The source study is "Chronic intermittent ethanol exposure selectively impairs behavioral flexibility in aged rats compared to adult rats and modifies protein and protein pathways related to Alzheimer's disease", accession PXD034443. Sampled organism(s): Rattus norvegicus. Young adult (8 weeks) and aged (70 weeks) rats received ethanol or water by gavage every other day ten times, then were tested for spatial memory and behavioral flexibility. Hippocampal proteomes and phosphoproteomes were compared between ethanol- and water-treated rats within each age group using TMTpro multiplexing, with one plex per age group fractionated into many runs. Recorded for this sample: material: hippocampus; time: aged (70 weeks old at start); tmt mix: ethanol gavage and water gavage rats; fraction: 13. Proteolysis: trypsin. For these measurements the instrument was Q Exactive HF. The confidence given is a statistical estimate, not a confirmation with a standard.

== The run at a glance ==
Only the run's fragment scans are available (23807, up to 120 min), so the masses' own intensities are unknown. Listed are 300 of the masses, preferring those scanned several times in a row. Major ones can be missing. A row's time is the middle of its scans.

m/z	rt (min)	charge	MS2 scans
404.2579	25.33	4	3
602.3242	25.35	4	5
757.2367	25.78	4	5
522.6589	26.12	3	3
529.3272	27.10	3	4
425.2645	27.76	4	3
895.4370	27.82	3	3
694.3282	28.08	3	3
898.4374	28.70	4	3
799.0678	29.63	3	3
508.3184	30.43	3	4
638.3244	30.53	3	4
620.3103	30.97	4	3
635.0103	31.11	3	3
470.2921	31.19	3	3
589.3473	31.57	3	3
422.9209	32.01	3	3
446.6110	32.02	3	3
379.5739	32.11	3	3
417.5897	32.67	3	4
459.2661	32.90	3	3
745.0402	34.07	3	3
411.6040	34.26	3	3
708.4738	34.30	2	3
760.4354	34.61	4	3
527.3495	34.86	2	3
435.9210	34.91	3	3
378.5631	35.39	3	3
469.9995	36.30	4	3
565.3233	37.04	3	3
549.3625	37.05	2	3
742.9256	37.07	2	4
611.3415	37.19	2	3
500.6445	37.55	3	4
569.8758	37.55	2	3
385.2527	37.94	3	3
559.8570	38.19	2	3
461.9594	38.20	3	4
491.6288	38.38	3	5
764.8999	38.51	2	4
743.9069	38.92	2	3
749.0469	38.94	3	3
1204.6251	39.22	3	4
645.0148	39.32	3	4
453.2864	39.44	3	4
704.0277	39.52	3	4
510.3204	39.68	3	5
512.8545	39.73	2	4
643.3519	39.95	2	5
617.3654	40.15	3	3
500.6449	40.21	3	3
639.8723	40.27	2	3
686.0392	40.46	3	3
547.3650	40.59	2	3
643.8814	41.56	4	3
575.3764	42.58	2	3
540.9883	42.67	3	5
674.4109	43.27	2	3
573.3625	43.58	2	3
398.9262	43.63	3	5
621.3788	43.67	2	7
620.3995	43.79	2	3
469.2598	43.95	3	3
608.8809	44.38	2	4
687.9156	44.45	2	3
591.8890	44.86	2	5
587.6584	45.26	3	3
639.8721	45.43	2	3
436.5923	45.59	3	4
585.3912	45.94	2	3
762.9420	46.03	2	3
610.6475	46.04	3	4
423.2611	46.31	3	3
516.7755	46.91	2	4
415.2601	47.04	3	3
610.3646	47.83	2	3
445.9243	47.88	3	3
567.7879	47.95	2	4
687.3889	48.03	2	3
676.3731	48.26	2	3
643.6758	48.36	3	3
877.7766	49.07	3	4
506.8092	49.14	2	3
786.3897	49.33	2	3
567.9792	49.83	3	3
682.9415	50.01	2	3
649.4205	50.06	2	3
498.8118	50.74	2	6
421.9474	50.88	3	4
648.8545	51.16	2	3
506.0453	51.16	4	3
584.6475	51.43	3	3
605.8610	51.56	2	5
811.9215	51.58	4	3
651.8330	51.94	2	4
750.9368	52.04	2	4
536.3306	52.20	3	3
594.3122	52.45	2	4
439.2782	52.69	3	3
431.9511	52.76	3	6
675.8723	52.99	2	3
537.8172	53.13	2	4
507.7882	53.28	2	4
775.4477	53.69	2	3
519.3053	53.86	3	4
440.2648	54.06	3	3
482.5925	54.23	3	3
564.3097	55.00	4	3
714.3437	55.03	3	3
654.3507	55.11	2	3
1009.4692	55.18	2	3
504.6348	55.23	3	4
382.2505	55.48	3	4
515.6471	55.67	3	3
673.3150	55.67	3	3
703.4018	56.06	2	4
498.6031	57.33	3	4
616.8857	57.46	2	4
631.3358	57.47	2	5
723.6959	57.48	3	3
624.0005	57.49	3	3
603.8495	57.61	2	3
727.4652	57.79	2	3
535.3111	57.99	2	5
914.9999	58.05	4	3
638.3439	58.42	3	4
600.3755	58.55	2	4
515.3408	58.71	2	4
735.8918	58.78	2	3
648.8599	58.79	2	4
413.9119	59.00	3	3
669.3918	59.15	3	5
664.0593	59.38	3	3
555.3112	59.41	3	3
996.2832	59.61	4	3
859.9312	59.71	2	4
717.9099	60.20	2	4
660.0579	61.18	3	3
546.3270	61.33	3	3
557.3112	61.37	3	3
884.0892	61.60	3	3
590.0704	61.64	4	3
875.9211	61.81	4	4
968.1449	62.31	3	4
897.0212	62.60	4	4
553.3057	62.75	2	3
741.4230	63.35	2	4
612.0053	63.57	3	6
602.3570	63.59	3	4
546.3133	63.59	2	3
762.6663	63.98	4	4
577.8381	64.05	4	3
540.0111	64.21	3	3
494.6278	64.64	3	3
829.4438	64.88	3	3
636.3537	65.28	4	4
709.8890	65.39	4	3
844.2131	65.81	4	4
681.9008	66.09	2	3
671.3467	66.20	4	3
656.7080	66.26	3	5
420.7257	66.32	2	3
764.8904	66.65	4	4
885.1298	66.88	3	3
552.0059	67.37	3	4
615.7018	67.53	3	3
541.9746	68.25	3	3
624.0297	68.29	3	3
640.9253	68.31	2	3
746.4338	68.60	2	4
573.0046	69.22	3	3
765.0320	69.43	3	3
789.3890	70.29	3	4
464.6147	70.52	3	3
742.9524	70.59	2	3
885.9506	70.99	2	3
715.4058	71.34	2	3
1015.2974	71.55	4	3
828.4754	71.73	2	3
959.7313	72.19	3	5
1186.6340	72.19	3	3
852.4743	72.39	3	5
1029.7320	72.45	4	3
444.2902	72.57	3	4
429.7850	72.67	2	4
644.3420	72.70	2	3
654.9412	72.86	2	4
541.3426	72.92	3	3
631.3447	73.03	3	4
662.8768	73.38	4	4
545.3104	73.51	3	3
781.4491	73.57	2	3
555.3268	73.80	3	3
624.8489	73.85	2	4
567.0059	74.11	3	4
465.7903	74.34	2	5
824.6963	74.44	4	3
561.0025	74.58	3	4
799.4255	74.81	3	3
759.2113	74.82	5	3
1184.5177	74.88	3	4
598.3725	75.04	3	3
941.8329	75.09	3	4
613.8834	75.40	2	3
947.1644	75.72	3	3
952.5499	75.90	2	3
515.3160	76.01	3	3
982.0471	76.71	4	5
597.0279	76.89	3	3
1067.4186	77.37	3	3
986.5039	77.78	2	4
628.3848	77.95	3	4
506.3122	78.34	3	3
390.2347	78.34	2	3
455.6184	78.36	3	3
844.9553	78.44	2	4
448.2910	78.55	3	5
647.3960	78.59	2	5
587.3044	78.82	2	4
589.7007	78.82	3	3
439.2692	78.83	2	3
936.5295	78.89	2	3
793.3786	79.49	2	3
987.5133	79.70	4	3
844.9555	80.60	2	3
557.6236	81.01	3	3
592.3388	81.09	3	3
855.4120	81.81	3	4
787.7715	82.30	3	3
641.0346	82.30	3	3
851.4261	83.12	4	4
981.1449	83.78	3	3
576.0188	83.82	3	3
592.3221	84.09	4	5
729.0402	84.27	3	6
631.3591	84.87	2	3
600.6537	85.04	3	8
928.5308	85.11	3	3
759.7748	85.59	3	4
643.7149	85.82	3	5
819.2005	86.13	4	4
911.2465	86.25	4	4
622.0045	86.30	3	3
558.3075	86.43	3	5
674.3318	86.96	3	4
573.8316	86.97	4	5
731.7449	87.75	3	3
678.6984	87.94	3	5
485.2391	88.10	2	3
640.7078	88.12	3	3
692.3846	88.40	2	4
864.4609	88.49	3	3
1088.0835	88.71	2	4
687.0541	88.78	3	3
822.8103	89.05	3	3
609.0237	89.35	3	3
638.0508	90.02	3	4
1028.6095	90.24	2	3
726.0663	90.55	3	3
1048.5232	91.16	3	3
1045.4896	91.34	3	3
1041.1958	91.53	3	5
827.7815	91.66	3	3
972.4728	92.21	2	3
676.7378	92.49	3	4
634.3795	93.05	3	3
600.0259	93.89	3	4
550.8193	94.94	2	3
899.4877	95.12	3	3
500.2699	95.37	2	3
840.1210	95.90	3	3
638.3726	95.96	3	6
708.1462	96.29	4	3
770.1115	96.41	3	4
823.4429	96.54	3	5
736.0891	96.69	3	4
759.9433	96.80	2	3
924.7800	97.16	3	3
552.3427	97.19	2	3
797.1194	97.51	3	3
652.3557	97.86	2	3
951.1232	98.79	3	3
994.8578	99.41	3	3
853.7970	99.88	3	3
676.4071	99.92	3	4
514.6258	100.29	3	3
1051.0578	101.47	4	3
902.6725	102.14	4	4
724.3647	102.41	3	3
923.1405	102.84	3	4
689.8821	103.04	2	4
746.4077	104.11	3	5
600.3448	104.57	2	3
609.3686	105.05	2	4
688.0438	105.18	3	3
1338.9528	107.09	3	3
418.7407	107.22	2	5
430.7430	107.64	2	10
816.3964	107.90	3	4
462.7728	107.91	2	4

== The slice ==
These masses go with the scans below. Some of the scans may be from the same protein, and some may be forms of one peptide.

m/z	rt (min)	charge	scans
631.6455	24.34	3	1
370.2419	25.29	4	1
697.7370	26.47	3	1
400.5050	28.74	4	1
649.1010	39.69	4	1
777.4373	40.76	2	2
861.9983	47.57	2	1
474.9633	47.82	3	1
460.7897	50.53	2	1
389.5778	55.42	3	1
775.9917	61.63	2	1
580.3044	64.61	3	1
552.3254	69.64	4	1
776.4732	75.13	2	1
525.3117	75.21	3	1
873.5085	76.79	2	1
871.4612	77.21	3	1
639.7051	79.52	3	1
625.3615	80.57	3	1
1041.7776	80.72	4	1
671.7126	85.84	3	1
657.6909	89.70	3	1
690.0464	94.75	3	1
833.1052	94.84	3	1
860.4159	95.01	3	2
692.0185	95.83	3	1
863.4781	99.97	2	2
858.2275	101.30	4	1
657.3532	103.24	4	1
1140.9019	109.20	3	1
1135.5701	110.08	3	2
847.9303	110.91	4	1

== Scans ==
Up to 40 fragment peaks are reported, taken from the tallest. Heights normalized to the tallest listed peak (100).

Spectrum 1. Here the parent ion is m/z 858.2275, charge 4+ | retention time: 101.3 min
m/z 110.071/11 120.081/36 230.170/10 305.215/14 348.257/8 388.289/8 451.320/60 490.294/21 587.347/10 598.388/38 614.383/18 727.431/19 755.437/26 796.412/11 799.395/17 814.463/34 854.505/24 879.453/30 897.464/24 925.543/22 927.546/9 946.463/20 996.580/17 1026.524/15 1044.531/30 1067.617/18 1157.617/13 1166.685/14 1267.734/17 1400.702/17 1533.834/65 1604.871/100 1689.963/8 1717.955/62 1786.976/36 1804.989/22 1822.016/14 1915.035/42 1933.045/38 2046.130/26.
Candidates:
1. (tmtpro)-NAPPAVAAAVTHEAISQLLQTDLSEFK(tmtpro) - 99%
Assignments:
- 451.320: y1
- 598.388: y2
- 727.431: y3
- 814.463: y4
- 927.546: y5
- 490.294: b2
- 587.347: b3
- 755.437: b5
- 854.505: b6
- 925.543: b7
- 996.580: b8
- 1067.617: b9
- 1166.685: b10
- 1267.734: b11
- 1533.834: b13
- 1604.871: b14
- 1717.955: b15
- 1804.989: b16
- 1933.045: b17
- 2046.130: b18
- 1786.976: b16-H2O
- 1915.035: b17-H2O
- 1689.963: a15
- 110.071: immonium H
- 120.081: immonium F
- 305.215: whole tag

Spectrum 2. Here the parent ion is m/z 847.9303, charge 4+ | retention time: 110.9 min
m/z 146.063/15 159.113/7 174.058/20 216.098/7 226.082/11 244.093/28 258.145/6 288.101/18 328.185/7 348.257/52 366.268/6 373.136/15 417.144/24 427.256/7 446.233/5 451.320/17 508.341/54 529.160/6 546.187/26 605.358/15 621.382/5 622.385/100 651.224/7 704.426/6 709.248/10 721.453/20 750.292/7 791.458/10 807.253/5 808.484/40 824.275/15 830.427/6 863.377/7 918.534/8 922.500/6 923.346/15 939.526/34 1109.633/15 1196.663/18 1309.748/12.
Candidates:
1. (ac)-MNEEYDVIVLGTGLTEC(cam)ILSGIMSVNGK(tmtpro) - 99%
Assignments:
- 451.320: y1
- 508.341: y2
- 622.385: y3
- 721.453: y4
- 808.484: y5
- 939.526: y6
- 1109.633: y8
- 1196.663: y9
- 1309.748: y10
- 174.058: b1
- 288.101: b2
- 417.144: b3
- 546.187: b4
- 709.248: b5
- 824.275: b6
- 923.346: b7
- 605.358: y3-NH3
- 704.426: y4-NH3
- 791.458: y5-NH3
- 922.500: y6-NH3
- 529.160: b4-NH3
- 807.253: b6-NH3
- 146.063: a1
- 216.098: internal GTG
- 226.082: internal NE-H2O
- 244.093: internal NE
- 258.145: internal LSG
- 328.185: internal DVI
- 373.136: internal NEE
- 427.256: internal DVIV

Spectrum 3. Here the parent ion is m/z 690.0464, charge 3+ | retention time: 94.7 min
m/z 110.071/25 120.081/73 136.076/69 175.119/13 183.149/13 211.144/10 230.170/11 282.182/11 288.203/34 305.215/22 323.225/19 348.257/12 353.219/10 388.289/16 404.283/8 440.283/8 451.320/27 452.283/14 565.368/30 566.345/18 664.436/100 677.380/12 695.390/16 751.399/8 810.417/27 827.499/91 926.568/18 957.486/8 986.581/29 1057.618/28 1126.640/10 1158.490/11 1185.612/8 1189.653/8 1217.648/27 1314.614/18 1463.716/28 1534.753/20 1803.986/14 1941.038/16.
Candidates:
1. (tmtpro)-FLVYVANFDEK(tmtpro)D - 99%
Assignments:
- 566.345: y2
- 695.390: y3
- 810.417: y4
- 957.486: y5
- 452.283: b1
- 565.368: b2
- 664.436: b3
- 827.499: b4
- 926.568: b5
- 677.380: y3-H2O
- 120.081: immonium F
- 136.076: immonium Y
- 305.215: whole tag

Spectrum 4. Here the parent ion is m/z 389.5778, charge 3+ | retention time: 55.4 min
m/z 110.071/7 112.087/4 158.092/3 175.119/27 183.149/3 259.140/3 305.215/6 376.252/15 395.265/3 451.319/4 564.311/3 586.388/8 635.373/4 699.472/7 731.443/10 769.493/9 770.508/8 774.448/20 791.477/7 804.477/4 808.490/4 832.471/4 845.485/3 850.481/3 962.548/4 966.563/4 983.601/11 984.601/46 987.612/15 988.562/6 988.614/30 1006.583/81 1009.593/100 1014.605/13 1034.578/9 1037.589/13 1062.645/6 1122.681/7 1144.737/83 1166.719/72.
Candidates: unidentified

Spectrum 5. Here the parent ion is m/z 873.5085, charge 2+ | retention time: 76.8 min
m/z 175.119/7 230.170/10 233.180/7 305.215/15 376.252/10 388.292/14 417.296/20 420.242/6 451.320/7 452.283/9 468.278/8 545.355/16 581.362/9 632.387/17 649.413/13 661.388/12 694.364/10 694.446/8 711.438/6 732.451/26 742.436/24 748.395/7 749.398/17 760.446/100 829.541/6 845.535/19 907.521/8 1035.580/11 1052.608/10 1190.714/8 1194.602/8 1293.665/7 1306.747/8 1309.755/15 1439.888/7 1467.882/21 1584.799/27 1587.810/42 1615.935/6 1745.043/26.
Candidates:
1. (tmtpro)-AIGDVFQK(tmtpro)PY - 99%
Assignments:
- 711.438: y3
- 376.252: b1
- 661.388: b4
- 760.446: b5
- 907.521: b6
- 1035.580: b7
- 1467.882: b8
- 742.436: b5-H2O
- 1439.888: a8
- 305.215: whole tag

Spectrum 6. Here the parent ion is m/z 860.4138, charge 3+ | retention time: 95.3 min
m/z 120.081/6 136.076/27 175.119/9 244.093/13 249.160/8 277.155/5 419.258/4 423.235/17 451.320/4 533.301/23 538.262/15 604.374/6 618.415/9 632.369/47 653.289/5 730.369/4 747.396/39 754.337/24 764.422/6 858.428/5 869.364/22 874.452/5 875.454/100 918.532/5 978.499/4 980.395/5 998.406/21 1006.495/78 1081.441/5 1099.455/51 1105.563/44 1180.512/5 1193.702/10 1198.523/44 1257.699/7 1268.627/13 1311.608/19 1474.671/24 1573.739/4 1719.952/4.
Candidates:
1. (tmtpro)-NNVDQMVYIVTEDTDDFTR - 99%
Assignments:
- 175.119: y1
- 423.235: y3
- 538.262: y4
- 653.289: y5
- 754.337: y6
- 869.364: y7
- 998.406: y8
- 1099.455: y9
- 1198.523: y10
- 1311.608: y11
- 1474.671: y12
- 1573.739: y13
- 419.258: b1
- 533.301: b2
- 632.369: b3
- 747.396: b4
- 875.454: b5
- 1006.495: b6
- 1105.563: b7
- 1268.627: b8
- 980.395: y8-H2O
- 1081.441: y9-H2O
- 1180.512: y10-H2O
- 730.369: b4-NH3
- 858.428: b5-NH3
- 604.374: a3
- 978.499: a6
- 244.093: internal DQ
- 249.160: internal YI-CO
- 277.155: internal YI
- 120.081: immonium F
- 136.076: immonium Y

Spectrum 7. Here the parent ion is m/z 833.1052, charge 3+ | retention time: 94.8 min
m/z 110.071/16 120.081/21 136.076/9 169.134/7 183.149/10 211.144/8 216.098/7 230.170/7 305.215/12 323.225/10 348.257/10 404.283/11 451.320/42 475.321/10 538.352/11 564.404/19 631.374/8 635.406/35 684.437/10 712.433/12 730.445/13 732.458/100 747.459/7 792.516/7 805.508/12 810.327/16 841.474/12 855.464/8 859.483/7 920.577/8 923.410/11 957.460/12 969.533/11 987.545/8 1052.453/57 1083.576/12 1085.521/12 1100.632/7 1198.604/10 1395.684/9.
Candidates:
1. (tmtpro)-DDC(cam)DLEPVSELGADLLK(tmtpro) - 90%
Assignments:
- 451.320: y1
- 564.404: y2
- 792.516: y4
- 920.577: y6
- 810.327: b4
- 923.410: b5
- 1052.453: b6
- 305.215: whole tag

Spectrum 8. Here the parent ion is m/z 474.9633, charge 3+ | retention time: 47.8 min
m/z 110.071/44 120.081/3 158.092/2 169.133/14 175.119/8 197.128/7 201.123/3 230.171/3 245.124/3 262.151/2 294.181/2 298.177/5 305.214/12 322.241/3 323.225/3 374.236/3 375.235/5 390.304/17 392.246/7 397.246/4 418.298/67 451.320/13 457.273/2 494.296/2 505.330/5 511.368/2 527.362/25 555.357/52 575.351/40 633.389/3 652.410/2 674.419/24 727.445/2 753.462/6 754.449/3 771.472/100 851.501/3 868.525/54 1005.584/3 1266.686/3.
Candidates:
1. (tmtpro)-LHPPVTVISR - 99%
Assignments:
- 175.119: y1
- 262.151: y2
- 375.235: y3
- 575.351: y5
- 674.419: y6
- 771.472: y7
- 868.525: y8
- 1005.584: y9
- 418.298: b1
- 555.357: b2
- 652.410: b3
- 158.092: y1-NH3
- 245.124: y2-NH3
- 457.273: y4-NH3
- 753.462: y7-H2O
- 754.449: y7-NH3
- 851.501: y8-NH3
- 390.304: a1
- 527.362: a2
- 169.133: internal PV-CO
- 197.128: internal PV
- 201.123: internal VT
- 294.181: internal PPV
- 298.177: internal PVT
- 397.246: internal PVTV
- 494.296: internal PPVTV
- 110.071: immonium H
- 305.214: whole tag

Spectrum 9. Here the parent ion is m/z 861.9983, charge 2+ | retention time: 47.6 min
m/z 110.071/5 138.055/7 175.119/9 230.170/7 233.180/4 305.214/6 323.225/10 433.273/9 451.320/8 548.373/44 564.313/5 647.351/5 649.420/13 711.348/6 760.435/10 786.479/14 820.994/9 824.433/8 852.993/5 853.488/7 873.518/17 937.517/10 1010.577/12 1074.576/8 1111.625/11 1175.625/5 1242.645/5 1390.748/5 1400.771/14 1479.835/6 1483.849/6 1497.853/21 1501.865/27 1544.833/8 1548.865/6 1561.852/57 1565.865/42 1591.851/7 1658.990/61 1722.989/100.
Candidates:
1. (tmtpro)-QMM(ox)LIHTPK(tmtpro) - 98%
Assignments:
- 451.320: y1
- 548.373: y2
- 649.420: y3
- 786.479: y4
- 433.273: b1
- 564.313: b2
- 711.348: b3
- 824.433: b4
- 937.517: b5
- 1074.576: b6
- 1175.625: b7
- 647.351: b3-CH4SO
- 760.435: b4-CH4SO
- 873.518: b5-CH4SO
- 1010.577: b6-CH4SO
- 1111.625: b7-CH4SO
- 852.993: parent-H2O²⁺
- 853.488: parent-NH3²⁺
- 1722.989: parent
- 110.071: immonium H
- 305.214: whole tag

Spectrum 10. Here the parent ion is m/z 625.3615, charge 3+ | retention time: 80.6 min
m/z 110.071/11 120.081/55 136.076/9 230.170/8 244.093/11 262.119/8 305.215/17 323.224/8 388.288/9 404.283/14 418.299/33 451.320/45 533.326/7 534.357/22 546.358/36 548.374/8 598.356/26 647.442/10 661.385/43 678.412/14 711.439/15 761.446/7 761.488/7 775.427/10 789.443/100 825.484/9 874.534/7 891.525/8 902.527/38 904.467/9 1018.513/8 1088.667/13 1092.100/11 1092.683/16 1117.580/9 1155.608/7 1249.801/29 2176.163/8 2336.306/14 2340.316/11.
Candidates:
1. (tmtpro)-LQDQIFNLM(ox)K(tmtpro) - 99%
Assignments:
- 451.320: y1
- 598.356: y2
- 711.439: y3
- 825.484: y4
- 418.299: b1
- 546.358: b2
- 661.385: b3
- 789.443: b4
- 902.527: b5
- 534.357: y2-CH4SO
- 647.442: y3-CH4SO
- 761.488: y4-CH4SO
- 761.446: a4
- 874.534: a5
- 244.093: internal QD
- 262.119: internal FN
- 120.081: immonium F
- 305.215: whole tag

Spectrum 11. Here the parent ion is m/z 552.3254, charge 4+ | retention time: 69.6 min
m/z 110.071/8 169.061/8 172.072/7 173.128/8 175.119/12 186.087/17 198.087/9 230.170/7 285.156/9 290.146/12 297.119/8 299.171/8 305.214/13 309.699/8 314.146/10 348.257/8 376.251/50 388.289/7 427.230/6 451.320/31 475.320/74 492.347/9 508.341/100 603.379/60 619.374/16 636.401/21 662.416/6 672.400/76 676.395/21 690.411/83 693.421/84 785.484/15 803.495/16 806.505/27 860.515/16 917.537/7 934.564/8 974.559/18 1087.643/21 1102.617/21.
Candidates:
1. (tmtpro)-AVQSIGNLGQQLGQGK(tmtpro) - 99%
Assignments:
- 451.320: y1
- 508.341: y2
- 636.401: y3
- 693.421: y4
- 806.505: y5
- 934.564: y6
- 376.251: b1
- 475.320: b2
- 603.379: b3
- 690.411: b4
- 803.495: b5
- 860.515: b6
- 974.559: b7
- 1087.643: b8
- 619.374: y3-NH3
- 676.395: y4-NH3
- 917.537: y6-NH3
- 1102.617: y8-NH3
- 672.400: b4-H2O
- 785.484: b5-H2O
- 348.257: a1
- 662.416: a4
- 172.072: internal GN
- 186.087: internal GQ
- 285.156: internal IGN
- 299.171: internal LGQ
- 314.146: internal GQQ
- 427.230: internal LGQQ
- 305.214: whole tag

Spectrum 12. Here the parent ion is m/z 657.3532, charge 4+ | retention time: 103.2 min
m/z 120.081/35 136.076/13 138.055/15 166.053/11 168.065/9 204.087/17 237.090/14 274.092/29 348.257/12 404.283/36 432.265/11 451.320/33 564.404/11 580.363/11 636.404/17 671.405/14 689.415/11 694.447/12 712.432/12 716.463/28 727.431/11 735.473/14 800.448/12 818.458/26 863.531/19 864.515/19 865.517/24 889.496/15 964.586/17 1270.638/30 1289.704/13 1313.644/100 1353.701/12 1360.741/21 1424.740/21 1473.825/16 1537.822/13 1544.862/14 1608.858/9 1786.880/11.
Candidates: unidentified

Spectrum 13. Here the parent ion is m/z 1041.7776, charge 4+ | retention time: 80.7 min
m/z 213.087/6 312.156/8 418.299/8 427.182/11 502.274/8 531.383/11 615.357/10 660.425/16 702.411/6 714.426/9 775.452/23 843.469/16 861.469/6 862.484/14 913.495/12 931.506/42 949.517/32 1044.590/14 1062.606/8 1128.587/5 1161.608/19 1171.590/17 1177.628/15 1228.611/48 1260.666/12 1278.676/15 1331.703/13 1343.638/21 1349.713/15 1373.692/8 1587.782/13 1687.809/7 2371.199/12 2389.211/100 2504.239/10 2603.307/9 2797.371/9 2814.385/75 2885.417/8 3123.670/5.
Candidates:
1. (tmtpro)-LLEDSSLDTAPDVDPGK(tmtpro)DSSAVDGPC(cam)AEVLAQQR - 99%
Assignments:
- 502.274: y4
- 615.357: y5
- 714.426: y6
- 843.469: y7
- 1171.590: y10
- 1228.611: y11
- 1343.638: y12
- 1687.809: y16
- 2389.211: y20
- 2504.239: y21
- 2603.307: y22
- 418.299: b1
- 531.383: b2
- 660.425: b3
- 775.452: b4
- 862.484: b5
- 949.517: b6
- 1062.606: b7
- 1177.628: b8
- 1278.676: b9
- 1349.713: b10
- 2371.199: y20-H2O
- 2797.371: y24-H2O
- 931.506: b6-H2O
- 1044.590: b7-H2O
- 1260.666: b9-H2O
- 1331.703: b10-H2O
- 213.087: internal PD
- 312.156: internal PDV
- 427.182: internal PDVD
- 702.411: internal DPGK(tmtpro)

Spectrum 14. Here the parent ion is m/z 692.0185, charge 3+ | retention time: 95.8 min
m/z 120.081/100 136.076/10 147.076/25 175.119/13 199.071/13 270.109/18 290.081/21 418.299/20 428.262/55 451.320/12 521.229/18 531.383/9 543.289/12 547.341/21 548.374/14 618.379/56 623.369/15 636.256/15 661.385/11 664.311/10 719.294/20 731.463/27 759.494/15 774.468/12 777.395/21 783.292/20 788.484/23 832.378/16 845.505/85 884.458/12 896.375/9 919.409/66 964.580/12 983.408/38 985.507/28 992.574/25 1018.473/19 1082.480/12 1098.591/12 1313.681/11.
Candidates:
1. (tmtpro)-IEALGGFVSLM(ox)DC(cam)WR - 99%
Assignments:
- 175.119: y1
- 521.229: y3
- 636.256: y4
- 783.292: y5
- 896.375: y6
- 983.408: y7
- 1082.480: y8
- 418.299: b1
- 547.341: b2
- 618.379: b3
- 731.463: b4
- 788.484: b5
- 845.505: b6
- 992.574: b7
- 719.294: y5-CH4SO
- 832.378: y6-CH4SO
- 919.409: y7-CH4SO
- 1018.473: y8-CH4SO
- 964.580: a7
- 120.081: immonium F

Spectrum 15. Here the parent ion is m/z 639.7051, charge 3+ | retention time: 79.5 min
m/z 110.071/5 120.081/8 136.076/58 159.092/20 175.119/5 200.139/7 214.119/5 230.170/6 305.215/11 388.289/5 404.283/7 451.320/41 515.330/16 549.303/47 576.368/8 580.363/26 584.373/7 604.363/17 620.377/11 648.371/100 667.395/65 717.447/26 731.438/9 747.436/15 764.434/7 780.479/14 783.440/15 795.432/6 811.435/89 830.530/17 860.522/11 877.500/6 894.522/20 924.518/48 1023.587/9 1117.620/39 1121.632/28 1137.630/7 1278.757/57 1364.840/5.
Candidates:
1. (tmtpro)-PM(ox)VYLVNLSEK(tmtpro) - 85%
2. (tmtpro)-P(ox)MVYLVNLSEK(tmtpro) - 10%
These differ only in where the modification sits.
Assignments under the best match:
- 451.320: y1
- 580.363: y2
- 667.395: y3
- 780.479: y4
- 894.522: y5
- 549.303: b2
- 648.371: b3
- 811.435: b4
- 924.518: b5
- 1023.587: b6
- 1137.630: b7
- 877.500: y5-NH3
- 584.373: b3-CH4SO
- 747.436: b4-CH4SO
- 860.522: b5-CH4SO
- 620.377: a3
- 783.440: a4
- 214.119: internal VN
- 136.076: immonium Y
- 305.215: whole tag

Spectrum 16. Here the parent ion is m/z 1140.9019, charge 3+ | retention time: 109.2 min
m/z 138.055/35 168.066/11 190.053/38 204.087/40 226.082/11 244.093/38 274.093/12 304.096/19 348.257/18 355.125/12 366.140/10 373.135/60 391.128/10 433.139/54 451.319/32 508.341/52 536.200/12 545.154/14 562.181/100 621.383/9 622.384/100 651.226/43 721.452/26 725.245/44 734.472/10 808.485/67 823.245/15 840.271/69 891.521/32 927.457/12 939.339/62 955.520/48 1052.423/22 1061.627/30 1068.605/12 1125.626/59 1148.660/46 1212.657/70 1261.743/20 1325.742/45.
Relative to scan 2, the neutral mass is about 31.99 Da heavier. Recurring here: scan 2's y1, y2, y3, y4 and y5.
Candidates:
1. (ac)-M(ox)NEEYDVIVLGTGLTEC(cam)ILSGIM(ox)SVNGK(tmtpro) - 99%
Assignments:
- 451.319: y1
- 508.341: y2
- 622.384: y3
- 721.452: y4
- 808.485: y5
- 955.520: y6
- 1068.605: y7
- 1125.626: y8
- 1212.657: y9
- 1325.742: y10
- 190.053: b1
- 304.096: b2
- 433.139: b3
- 562.181: b4
- 725.245: b5
- 840.271: b6
- 939.339: b7
- 1052.423: b8
- 891.521: y6-CH4SO
- 1061.627: y8-CH4SO
- 1148.660: y9-CH4SO
- 1261.743: y10-CH4SO
- 545.154: b4-NH3
- 823.245: b6-NH3
- 226.082: internal NE-H2O
- 244.093: internal NE
- 355.125: internal NEE-H2O
- 373.135: internal NEE
- 391.128: internal TEC(cam)
- 536.200: internal NEEY

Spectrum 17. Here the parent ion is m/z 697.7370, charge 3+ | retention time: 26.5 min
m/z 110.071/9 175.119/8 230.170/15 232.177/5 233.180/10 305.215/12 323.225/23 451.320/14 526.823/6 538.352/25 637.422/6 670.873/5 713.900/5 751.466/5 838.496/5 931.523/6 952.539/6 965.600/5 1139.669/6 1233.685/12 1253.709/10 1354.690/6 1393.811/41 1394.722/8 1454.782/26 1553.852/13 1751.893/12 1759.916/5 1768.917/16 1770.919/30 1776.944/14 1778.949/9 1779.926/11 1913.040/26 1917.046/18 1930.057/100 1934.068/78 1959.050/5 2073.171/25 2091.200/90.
Candidates:
1. (tmtpro)-K(tmtpro)NNSSNSNVSK(tmtpro) - 99%
Assignments:
- 451.320: y1
- 538.352: y2
- 637.422: y3
- 751.466: y4
- 838.496: y5
- 952.539: y6
- 1354.690: y10
- 965.600: b3
- 526.823: b4²⁺
- 1139.669: b5
- 1253.709: b6
- 670.873: b7²⁺
- 1454.782: b8
- 1553.852: b9
- 2091.200: parent
- 305.215: whole tag

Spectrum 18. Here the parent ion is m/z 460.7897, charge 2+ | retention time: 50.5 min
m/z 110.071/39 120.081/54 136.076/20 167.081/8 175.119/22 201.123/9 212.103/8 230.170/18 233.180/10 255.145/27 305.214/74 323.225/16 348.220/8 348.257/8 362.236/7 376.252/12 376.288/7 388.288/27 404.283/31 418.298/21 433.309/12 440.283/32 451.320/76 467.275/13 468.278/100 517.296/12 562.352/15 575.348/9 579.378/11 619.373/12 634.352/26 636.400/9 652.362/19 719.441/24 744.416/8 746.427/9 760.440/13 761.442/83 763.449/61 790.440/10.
Candidates: not identified

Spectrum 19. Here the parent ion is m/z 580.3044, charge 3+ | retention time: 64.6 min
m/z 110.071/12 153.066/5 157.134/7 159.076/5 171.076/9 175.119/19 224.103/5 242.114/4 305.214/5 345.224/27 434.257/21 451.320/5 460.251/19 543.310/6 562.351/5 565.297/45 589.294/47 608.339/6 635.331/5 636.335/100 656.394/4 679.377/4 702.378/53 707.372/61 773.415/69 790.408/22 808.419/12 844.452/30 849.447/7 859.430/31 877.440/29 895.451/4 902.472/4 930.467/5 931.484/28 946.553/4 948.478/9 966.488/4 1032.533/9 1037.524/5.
Candidates:
1. (tmtpro)-EMAATSAAIEDAVR - 99%
Assignments:
- 175.119: y1
- 345.224: y3
- 460.251: y4
- 589.294: y5
- 702.378: y6
- 773.415: y7
- 844.452: y8
- 931.484: y9
- 1032.533: y10
- 434.257: b1
- 565.297: b2
- 636.335: b3
- 707.372: b4
- 808.419: b5
- 895.451: b6
- 966.488: b7
- 1037.524: b8
- 790.408: b5-H2O
- 877.440: b6-H2O
- 948.478: b7-H2O
- 608.339: a3
- 679.377: a4
- 159.076: internal SA
- 305.214: whole tag

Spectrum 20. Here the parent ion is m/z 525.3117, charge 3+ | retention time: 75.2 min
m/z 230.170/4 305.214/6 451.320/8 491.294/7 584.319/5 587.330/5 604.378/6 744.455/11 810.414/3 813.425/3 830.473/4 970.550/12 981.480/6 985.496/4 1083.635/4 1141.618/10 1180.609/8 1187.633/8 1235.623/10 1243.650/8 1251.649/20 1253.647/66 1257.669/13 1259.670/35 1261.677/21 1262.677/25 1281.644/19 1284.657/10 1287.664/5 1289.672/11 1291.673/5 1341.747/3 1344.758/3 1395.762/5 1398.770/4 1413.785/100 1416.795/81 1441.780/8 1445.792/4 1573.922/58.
Candidates: no confident match

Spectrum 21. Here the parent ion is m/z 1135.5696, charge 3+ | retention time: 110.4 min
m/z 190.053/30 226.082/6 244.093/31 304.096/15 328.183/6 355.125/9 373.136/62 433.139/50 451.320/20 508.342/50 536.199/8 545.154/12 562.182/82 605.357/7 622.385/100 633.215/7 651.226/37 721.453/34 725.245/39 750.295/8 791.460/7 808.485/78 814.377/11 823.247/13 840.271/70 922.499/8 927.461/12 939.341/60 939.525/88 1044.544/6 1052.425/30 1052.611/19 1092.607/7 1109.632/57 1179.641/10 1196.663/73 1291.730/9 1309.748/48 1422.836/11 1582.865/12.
Relative to scan 16, the neutral mass is about 16.00 Da lighter. Recurring here: that scan's b6, b7, b8, y1, y2, y3, y4 and y5. Moved by the same mass: that scan's y6 to 939.525, y7 to 1052.611, y8 to 1109.632, y9 to 1196.663, y10 to 1309.748.
Candidates:
1. (ac)-M(ox)NEEYDVIVLGTGLTEC(cam)ILSGIMSVNGK(tmtpro) - 99%
Assignments:
- 451.320: y1
- 508.342: y2
- 622.385: y3
- 721.453: y4
- 808.485: y5
- 939.525: y6
- 1052.611: y7
- 1109.632: y8
- 1196.663: y9
- 1309.748: y10
- 1422.836: y11
- 1582.865: y12
- 190.053: b1
- 304.096: b2
- 433.139: b3
- 562.182: b4
- 725.245: b5
- 840.271: b6
- 939.341: b7
- 1052.425: b8
- 605.357: y3-NH3
- 791.460: y5-NH3
- 922.499: y6-NH3
- 1092.607: y8-NH3
- 1179.641: y9-NH3
- 1291.730: y10-H2O
- 545.154: b4-NH3
- 823.247: b6-NH3
- 226.082: internal NE-H2O
- 244.093: internal NE
- 355.125: internal NEE-H2O
- 373.136: internal NEE
- 536.199: internal NEEY

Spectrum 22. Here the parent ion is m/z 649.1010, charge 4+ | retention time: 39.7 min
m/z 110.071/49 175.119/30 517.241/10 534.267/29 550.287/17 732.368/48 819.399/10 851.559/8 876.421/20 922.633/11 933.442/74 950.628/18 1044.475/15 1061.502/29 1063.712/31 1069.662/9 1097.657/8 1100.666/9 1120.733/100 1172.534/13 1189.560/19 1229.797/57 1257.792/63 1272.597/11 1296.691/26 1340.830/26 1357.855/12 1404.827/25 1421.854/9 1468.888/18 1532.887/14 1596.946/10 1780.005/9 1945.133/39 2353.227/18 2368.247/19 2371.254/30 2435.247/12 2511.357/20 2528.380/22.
Candidates:
1. (tmtpro)-K(tmtpro)NVLGHM(ox)QQGGSPTPFDR - 99%
Assignments:
- 175.119: y1
- 534.267: y4
- 732.368: y6
- 819.399: y7
- 876.421: y8
- 933.442: y9
- 1061.502: y10
- 1189.560: y11
- 851.559: b2
- 950.628: b3
- 1063.712: b4
- 1120.733: b5
- 1257.792: b6
- 1404.827: b7
- 1532.887: b8
- 517.241: y4-NH3
- 1044.475: y10-NH3
- 1172.534: y11-NH3
- 1272.597: y12-CH4SO
- 1340.830: b7-CH4SO
- 1468.888: b8-CH4SO
- 1596.946: b9-CH4SO
- 922.633: a3
- 1229.797: a6
- 110.071: immonium H

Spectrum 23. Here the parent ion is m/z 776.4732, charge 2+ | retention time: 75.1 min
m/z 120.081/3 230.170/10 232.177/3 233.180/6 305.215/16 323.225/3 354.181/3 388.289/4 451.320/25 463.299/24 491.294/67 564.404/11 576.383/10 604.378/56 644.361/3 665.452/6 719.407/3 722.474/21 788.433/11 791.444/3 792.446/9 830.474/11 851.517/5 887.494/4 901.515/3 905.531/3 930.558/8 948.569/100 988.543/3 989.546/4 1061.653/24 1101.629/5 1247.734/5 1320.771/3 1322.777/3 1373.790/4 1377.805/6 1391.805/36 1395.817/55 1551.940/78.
Candidates:
1. (tmtpro)-WLPEGTLK(tmtpro) - 99%
Assignments:
- 451.320: y1
- 564.404: y2
- 665.452: y3
- 722.474: y4
- 851.517: y5
- 948.569: y6
- 1061.653: y7
- 491.294: b1
- 604.378: b2
- 830.474: b4
- 887.494: b5
- 988.543: b6
- 1101.629: b7
- 930.558: y6-H2O
- 463.299: a1
- 576.383: a2
- 1551.940: parent
- 305.215: whole tag

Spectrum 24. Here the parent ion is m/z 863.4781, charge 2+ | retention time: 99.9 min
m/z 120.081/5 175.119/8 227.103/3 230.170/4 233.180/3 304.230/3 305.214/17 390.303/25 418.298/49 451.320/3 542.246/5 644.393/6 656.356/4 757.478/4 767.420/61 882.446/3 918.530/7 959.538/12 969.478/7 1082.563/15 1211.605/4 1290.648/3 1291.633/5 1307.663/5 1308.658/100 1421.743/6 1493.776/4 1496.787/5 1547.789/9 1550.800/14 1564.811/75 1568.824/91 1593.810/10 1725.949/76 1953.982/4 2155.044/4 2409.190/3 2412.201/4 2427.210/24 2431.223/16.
Candidates:
1. (tmtpro)-LPELSDLGQFFR - 99%
Assignments:
- 175.119: y1
- 767.420: y6
- 882.446: y7
- 969.478: y8
- 1082.563: y9
- 1211.605: y10
- 1308.658: y11
- 418.298: b1
- 644.393: b3
- 757.478: b4
- 959.538: b6
- 1290.648: y11-H2O
- 1291.633: y11-NH3
- 390.303: a1
- 1725.949: parent
- 227.103: internal PE
- 542.246: internal PELSD
- 120.081: immonium F
- 305.214: whole tag

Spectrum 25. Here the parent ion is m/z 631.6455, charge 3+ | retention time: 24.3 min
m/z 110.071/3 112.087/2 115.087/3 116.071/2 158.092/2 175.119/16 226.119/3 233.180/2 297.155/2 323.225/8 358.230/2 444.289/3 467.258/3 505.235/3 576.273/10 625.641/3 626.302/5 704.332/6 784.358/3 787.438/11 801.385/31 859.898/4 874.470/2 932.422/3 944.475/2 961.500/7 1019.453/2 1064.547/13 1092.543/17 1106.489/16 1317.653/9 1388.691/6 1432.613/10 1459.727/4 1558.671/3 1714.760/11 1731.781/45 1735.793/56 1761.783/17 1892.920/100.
Candidates:
1. (tmtpro)-RPNDSSMPQAASGDR - 99%
Assignments:
- 175.119: y1
- 505.235: y5
- 576.273: y6
- 704.332: y7
- 801.385: y8
- 932.422: y9
- 1019.453: y10
- 1106.489: y11
- 1432.613: y14
- 787.438: b4
- 874.470: b5
- 961.500: b6
- 1092.543: b7
- 1317.653: b9
- 1388.691: b10
- 1459.727: b11
- 158.092: y1-NH3
- 784.358: y8-NH3
- 944.475: b6-NH3
- 1064.547: a7
- 625.641: parent-H2O³⁺
- 1892.920: parent
- 297.155: internal PQA
- 112.087: immonium R-NH3

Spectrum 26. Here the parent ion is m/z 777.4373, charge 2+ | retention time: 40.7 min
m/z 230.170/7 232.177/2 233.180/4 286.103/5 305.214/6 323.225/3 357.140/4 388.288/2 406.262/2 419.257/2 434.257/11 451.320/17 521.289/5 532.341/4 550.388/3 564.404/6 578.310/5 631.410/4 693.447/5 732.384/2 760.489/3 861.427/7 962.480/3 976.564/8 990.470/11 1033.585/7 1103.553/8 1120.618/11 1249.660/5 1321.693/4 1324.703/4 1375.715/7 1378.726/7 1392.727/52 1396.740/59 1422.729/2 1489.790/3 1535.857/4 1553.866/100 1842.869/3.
Candidates:
1. (tmtpro)-ESGPGEELK(tmtpro) - 99%
Assignments:
- 451.320: y1
- 564.404: y2
- 693.447: y3
- 976.564: y6
- 1033.585: y7
- 1120.618: y8
- 434.257: b1
- 521.289: b2
- 578.310: b3
- 732.384: b5
- 861.427: b6
- 990.470: b7
- 1103.553: b8
- 406.262: a1
- 962.480: a7
- 1553.866: parent
- 305.214: whole tag

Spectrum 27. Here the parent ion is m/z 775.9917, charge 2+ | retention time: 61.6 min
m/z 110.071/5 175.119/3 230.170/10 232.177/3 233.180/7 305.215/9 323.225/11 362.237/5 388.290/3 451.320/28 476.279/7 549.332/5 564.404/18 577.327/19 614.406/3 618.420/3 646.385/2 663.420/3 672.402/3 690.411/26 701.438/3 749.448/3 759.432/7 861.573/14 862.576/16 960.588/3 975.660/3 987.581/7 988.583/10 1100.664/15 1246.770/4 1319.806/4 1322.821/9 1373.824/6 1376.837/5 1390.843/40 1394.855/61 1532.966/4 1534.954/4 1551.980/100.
Candidates:
1. (tmtpro)-GNTISPIIK(tmtpro) - 99%
Assignments:
- 451.320: y1
- 564.404: y2
- 861.573: y5
- 362.237: b1
- 476.279: b2
- 577.327: b3
- 690.411: b4
- 987.581: b7
- 1100.664: b8
- 672.402: b4-H2O
- 759.432: b5-H2O
- 549.332: a3
- 305.215: whole tag

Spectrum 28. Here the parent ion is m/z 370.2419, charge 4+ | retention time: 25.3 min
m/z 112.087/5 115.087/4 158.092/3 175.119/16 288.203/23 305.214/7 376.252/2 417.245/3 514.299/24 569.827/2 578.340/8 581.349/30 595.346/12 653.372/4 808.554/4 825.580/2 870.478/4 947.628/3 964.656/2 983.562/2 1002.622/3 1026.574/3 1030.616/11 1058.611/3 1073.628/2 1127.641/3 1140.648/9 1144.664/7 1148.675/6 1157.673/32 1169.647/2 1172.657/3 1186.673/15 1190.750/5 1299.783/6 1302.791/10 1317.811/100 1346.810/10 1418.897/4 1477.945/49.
Candidates:
1. (tmtpro)-AK(tmtpro)RPELR - 99%
Assignments:
- 175.119: y1
- 288.203: y2
- 417.245: y3
- 514.299: y4
- 376.252: b1
- 808.554: b2
- 964.656: b3
- 1190.750: b5
- 158.092: y1-NH3
- 653.372: y5-NH3
- 947.628: b3-NH3
- 1477.945: parent
- 112.087: immonium R-NH3
- 305.214: whole tag

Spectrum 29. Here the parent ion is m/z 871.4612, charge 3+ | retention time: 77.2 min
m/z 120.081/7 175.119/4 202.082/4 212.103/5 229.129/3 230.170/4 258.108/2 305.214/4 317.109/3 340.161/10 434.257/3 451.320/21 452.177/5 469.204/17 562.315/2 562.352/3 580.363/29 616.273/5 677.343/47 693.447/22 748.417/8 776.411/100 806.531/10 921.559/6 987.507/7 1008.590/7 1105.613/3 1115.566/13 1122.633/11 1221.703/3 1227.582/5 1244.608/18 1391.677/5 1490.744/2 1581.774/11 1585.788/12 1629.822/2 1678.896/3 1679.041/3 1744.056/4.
Candidates:
1. (tmtpro)-EQDVPNQEFVNSDLLEK(tmtpro) - 99%
Assignments:
- 451.320: y1
- 580.363: y2
- 693.447: y3
- 806.531: y4
- 921.559: y5
- 1008.590: y6
- 1122.633: y7
- 1221.703: y8
- 434.257: b1
- 562.315: b2
- 677.343: b3
- 776.411: b4
- 987.507: b6
- 1115.566: b7
- 1244.608: b8
- 1391.677: b9
- 1490.744: b10
- 562.352: y2-H2O
- 1105.613: y7-NH3
- 1227.582: b8-NH3
- 748.417: a4
- 202.082: internal NS
- 212.103: internal PN
- 258.108: internal QE
- 317.109: internal NSD
- 340.161: internal PNQ
- 469.204: internal PNQE
- 616.273: internal PNQEF
- 120.081: immonium F
- 305.214: whole tag

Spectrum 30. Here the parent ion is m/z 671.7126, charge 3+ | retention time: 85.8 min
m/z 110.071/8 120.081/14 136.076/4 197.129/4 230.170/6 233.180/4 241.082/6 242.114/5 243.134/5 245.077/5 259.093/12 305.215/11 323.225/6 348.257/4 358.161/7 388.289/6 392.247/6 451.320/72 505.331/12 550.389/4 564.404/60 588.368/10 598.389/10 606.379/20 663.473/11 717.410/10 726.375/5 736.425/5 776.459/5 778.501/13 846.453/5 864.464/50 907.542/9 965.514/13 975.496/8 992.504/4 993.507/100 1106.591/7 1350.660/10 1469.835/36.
Candidates:
1. (tmtpro)-SLTEEEIEDVLK(tmtpro) - 99%
Assignments:
- 451.320: y1
- 564.404: y2
- 663.473: y3
- 778.501: y4
- 907.542: y5
- 392.247: b1
- 505.331: b2
- 606.379: b3
- 864.464: b5
- 993.507: b6
- 1106.591: b7
- 1350.660: b9
- 588.368: b3-H2O
- 717.410: b4-H2O
- 846.453: b5-H2O
- 975.496: b6-H2O
- 965.514: a6
- 241.082: internal EE-H2O
- 243.134: internal EI
- 245.077: internal ED
- 259.093: internal EE
- 358.161: internal IED
- 305.215: whole tag

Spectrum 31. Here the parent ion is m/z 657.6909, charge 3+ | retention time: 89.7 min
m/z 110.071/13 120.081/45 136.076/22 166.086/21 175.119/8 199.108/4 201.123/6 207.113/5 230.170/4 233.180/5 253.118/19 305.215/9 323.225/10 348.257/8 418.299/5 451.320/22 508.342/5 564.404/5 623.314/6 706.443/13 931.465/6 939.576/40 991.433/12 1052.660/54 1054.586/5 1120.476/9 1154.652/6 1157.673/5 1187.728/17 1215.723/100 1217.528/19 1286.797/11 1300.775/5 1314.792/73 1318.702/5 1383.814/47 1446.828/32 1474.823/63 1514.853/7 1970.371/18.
Candidates:
1. (tmtpro)-K(tmtpro)SDIYVC(cam)MISF - 99%
Assignments:
- 166.086: y1
- 253.118: y2
- 939.576: b3
- 1052.660: b4
- 1215.723: b5
- 1314.792: b6
- 1474.823: b7
- 1187.728: a5
- 1286.797: a6
- 1446.828: a7
- 201.123: internal IS
- 120.081: immonium F
- 136.076: immonium Y
- 305.215: whole tag

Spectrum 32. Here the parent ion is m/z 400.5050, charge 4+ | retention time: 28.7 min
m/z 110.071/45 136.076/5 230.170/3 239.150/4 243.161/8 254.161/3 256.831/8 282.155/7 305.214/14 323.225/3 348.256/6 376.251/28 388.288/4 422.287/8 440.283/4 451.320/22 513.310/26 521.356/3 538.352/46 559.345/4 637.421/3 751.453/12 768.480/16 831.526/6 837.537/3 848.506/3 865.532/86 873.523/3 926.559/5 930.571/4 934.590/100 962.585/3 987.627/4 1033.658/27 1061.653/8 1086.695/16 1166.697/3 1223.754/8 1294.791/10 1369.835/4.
Candidates:
1. (tmtpro)-AHVRPPVSK(tmtpro) - 99%
Assignments:
- 451.320: y1
- 538.352: y2
- 637.421: y3
- 831.526: y5
- 987.627: y6
- 1086.695: y7
- 1223.754: y8
- 376.251: b1
- 513.310: b2
- 768.480: b4
- 256.831: b4³⁺
- 865.532: b5
- 962.585: b6
- 1061.653: b7
- 751.453: b4-NH3
- 848.506: b5-NH3
- 348.256: a1
- 837.537: a5
- 934.590: a6
- 1033.658: a7
- 254.161: internal RP
- 110.071: immonium H
- 305.214: whole tag

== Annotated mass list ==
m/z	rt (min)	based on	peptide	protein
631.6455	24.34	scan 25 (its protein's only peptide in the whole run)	(tmtpro)-RPNDSSMPQAASGDR	Ncoa2 (rests on one peptide)
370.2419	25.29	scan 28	(tmtpro)-AK(tmtpro)RPELR	Acsl6 (or a close relative)
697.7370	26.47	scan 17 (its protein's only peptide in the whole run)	(tmtpro)-K(tmtpro)NNSSNSNVSK(tmtpro)	Brd4 (rests on one peptide)
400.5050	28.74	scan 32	(tmtpro)-AHVRPPVSK(tmtpro)	Pfkm
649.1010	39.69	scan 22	(tmtpro)-K(tmtpro)NVLGHM(ox)QQGGSPTPFDR	Pfkm
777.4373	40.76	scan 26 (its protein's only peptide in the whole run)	(tmtpro)-ESGPGEELK(tmtpro)	Bbs7 (rests on one peptide)
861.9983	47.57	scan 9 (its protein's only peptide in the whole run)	(tmtpro)-QMM(ox)LIHTPK(tmtpro)	Mt-atp6 (rests on one peptide)
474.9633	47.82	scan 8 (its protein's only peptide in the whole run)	(tmtpro)-LHPPVTVISR	Cyp4f1 (or a close relative) (rests on one peptide)
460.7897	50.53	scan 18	unknown	-
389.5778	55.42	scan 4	unknown	-
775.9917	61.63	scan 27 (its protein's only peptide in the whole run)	(tmtpro)-GNTISPIIK(tmtpro)	Ppat (rests on one peptide)
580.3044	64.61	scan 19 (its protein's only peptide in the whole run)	(tmtpro)-EMAATSAAIEDAVR	Hip1r (rests on one peptide)
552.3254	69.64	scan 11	(tmtpro)-AVQSIGNLGQQLGQGK(tmtpro)	Rasal1
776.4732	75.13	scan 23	(tmtpro)-WLPEGTLK(tmtpro)	Acsl6
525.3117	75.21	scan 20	unknown	-
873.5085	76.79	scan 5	(tmtpro)-AIGDVFQK(tmtpro)PY	Ppm1f
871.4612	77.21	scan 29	(tmtpro)-EQDVPNQEFVNSDLLEK(tmtpro)	Nat1
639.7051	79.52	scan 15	(tmtpro)-PM(ox)VYLVNLSEK(tmtpro) (site uncertain)	Ola1
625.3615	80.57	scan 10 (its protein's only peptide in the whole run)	(tmtpro)-LQDQIFNLM(ox)K(tmtpro)	Rgs10 (rests on one peptide)
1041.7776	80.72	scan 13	(tmtpro)-LLEDSSLDTAPDVDPGK(tmtpro)DSSAVDGPC(cam)AEVLAQQR	Rasal1
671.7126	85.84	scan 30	(tmtpro)-SLTEEEIEDVLK(tmtpro)	Nat1 (or a close relative)
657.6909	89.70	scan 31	(tmtpro)-K(tmtpro)SDIYVC(cam)MISF	Gdi2
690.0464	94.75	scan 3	(tmtpro)-FLVYVANFDEK(tmtpro)D	Gdi2
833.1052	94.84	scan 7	(tmtpro)-DDC(cam)DLEPVSELGADLLK(tmtpro)	Btbd8
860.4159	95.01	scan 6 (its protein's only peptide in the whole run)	(tmtpro)-NNVDQMVYIVTEDTDDFTR	Plscr4 (rests on one peptide)
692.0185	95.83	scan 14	(tmtpro)-IEALGGFVSLM(ox)DC(cam)WR	Ppm1f
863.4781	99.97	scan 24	(tmtpro)-LPELSDLGQFFR	Acsl6
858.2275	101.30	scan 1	(tmtpro)-NAPPAVAAAVTHEAISQLLQTDLSEFK(tmtpro)	Ppm1f
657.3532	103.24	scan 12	unknown	-
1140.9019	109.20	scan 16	(ac)-M(ox)NEEYDVIVLGTGLTEC(cam)ILSGIM(ox)SVNGK(tmtpro)	Gdi2
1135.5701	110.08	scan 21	(ac)-M(ox)NEEYDVIVLGTGLTEC(cam)ILSGIMSVNGK(tmtpro)	Gdi2
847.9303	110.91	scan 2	(ac)-MNEEYDVIVLGTGLTEC(cam)ILSGIMSVNGK(tmtpro)	Gdi2

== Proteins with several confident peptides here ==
- Scans 1, 5 and 14: 3 peptides of Protein phosphatase 1F (Ppm1f, Q9WVR7). These scans cover residues 69-95, 299-313 and 323-332 of its 450 residues.
- Scans 2, 3, 16, 21 and 31: 3 peptides of Rab GDP dissociation inhibitor beta (Gdi2, P50399). These scans cover residues 1-28, 143-154 and 329-339 of its 445 residues.
- Scans 11 and 13: 2 peptides of RAS protein activator like 1 (Rasal1, D3ZHY9). These scans cover residues 504-519 and 744-777 of its 801 residues.
- Scans 22 and 32: 2 peptides of ATP-dependent 6-phosphofructokinase (Pfkm, A0A0G2KBC7). These scans cover residues 460-468 and 727-744 of its 851 residues.
- Scans 23, 24 and 28: 3 peptides of Long-chain-fatty-acid--CoA ligase 6 (Acsl6, P33124). These scans cover residues 12-23, 544-551 and 676-682 of its 697 residues. 1 of the peptides could also come from a close relative.
- Scans 29 and 30: 2 peptides of Arylamine N-acetyltransferase 1 (Nat1, P50297). These scans cover residues 167-183 and 257-268 of its 290 residues. 1 of the peptides could also come from a close relative.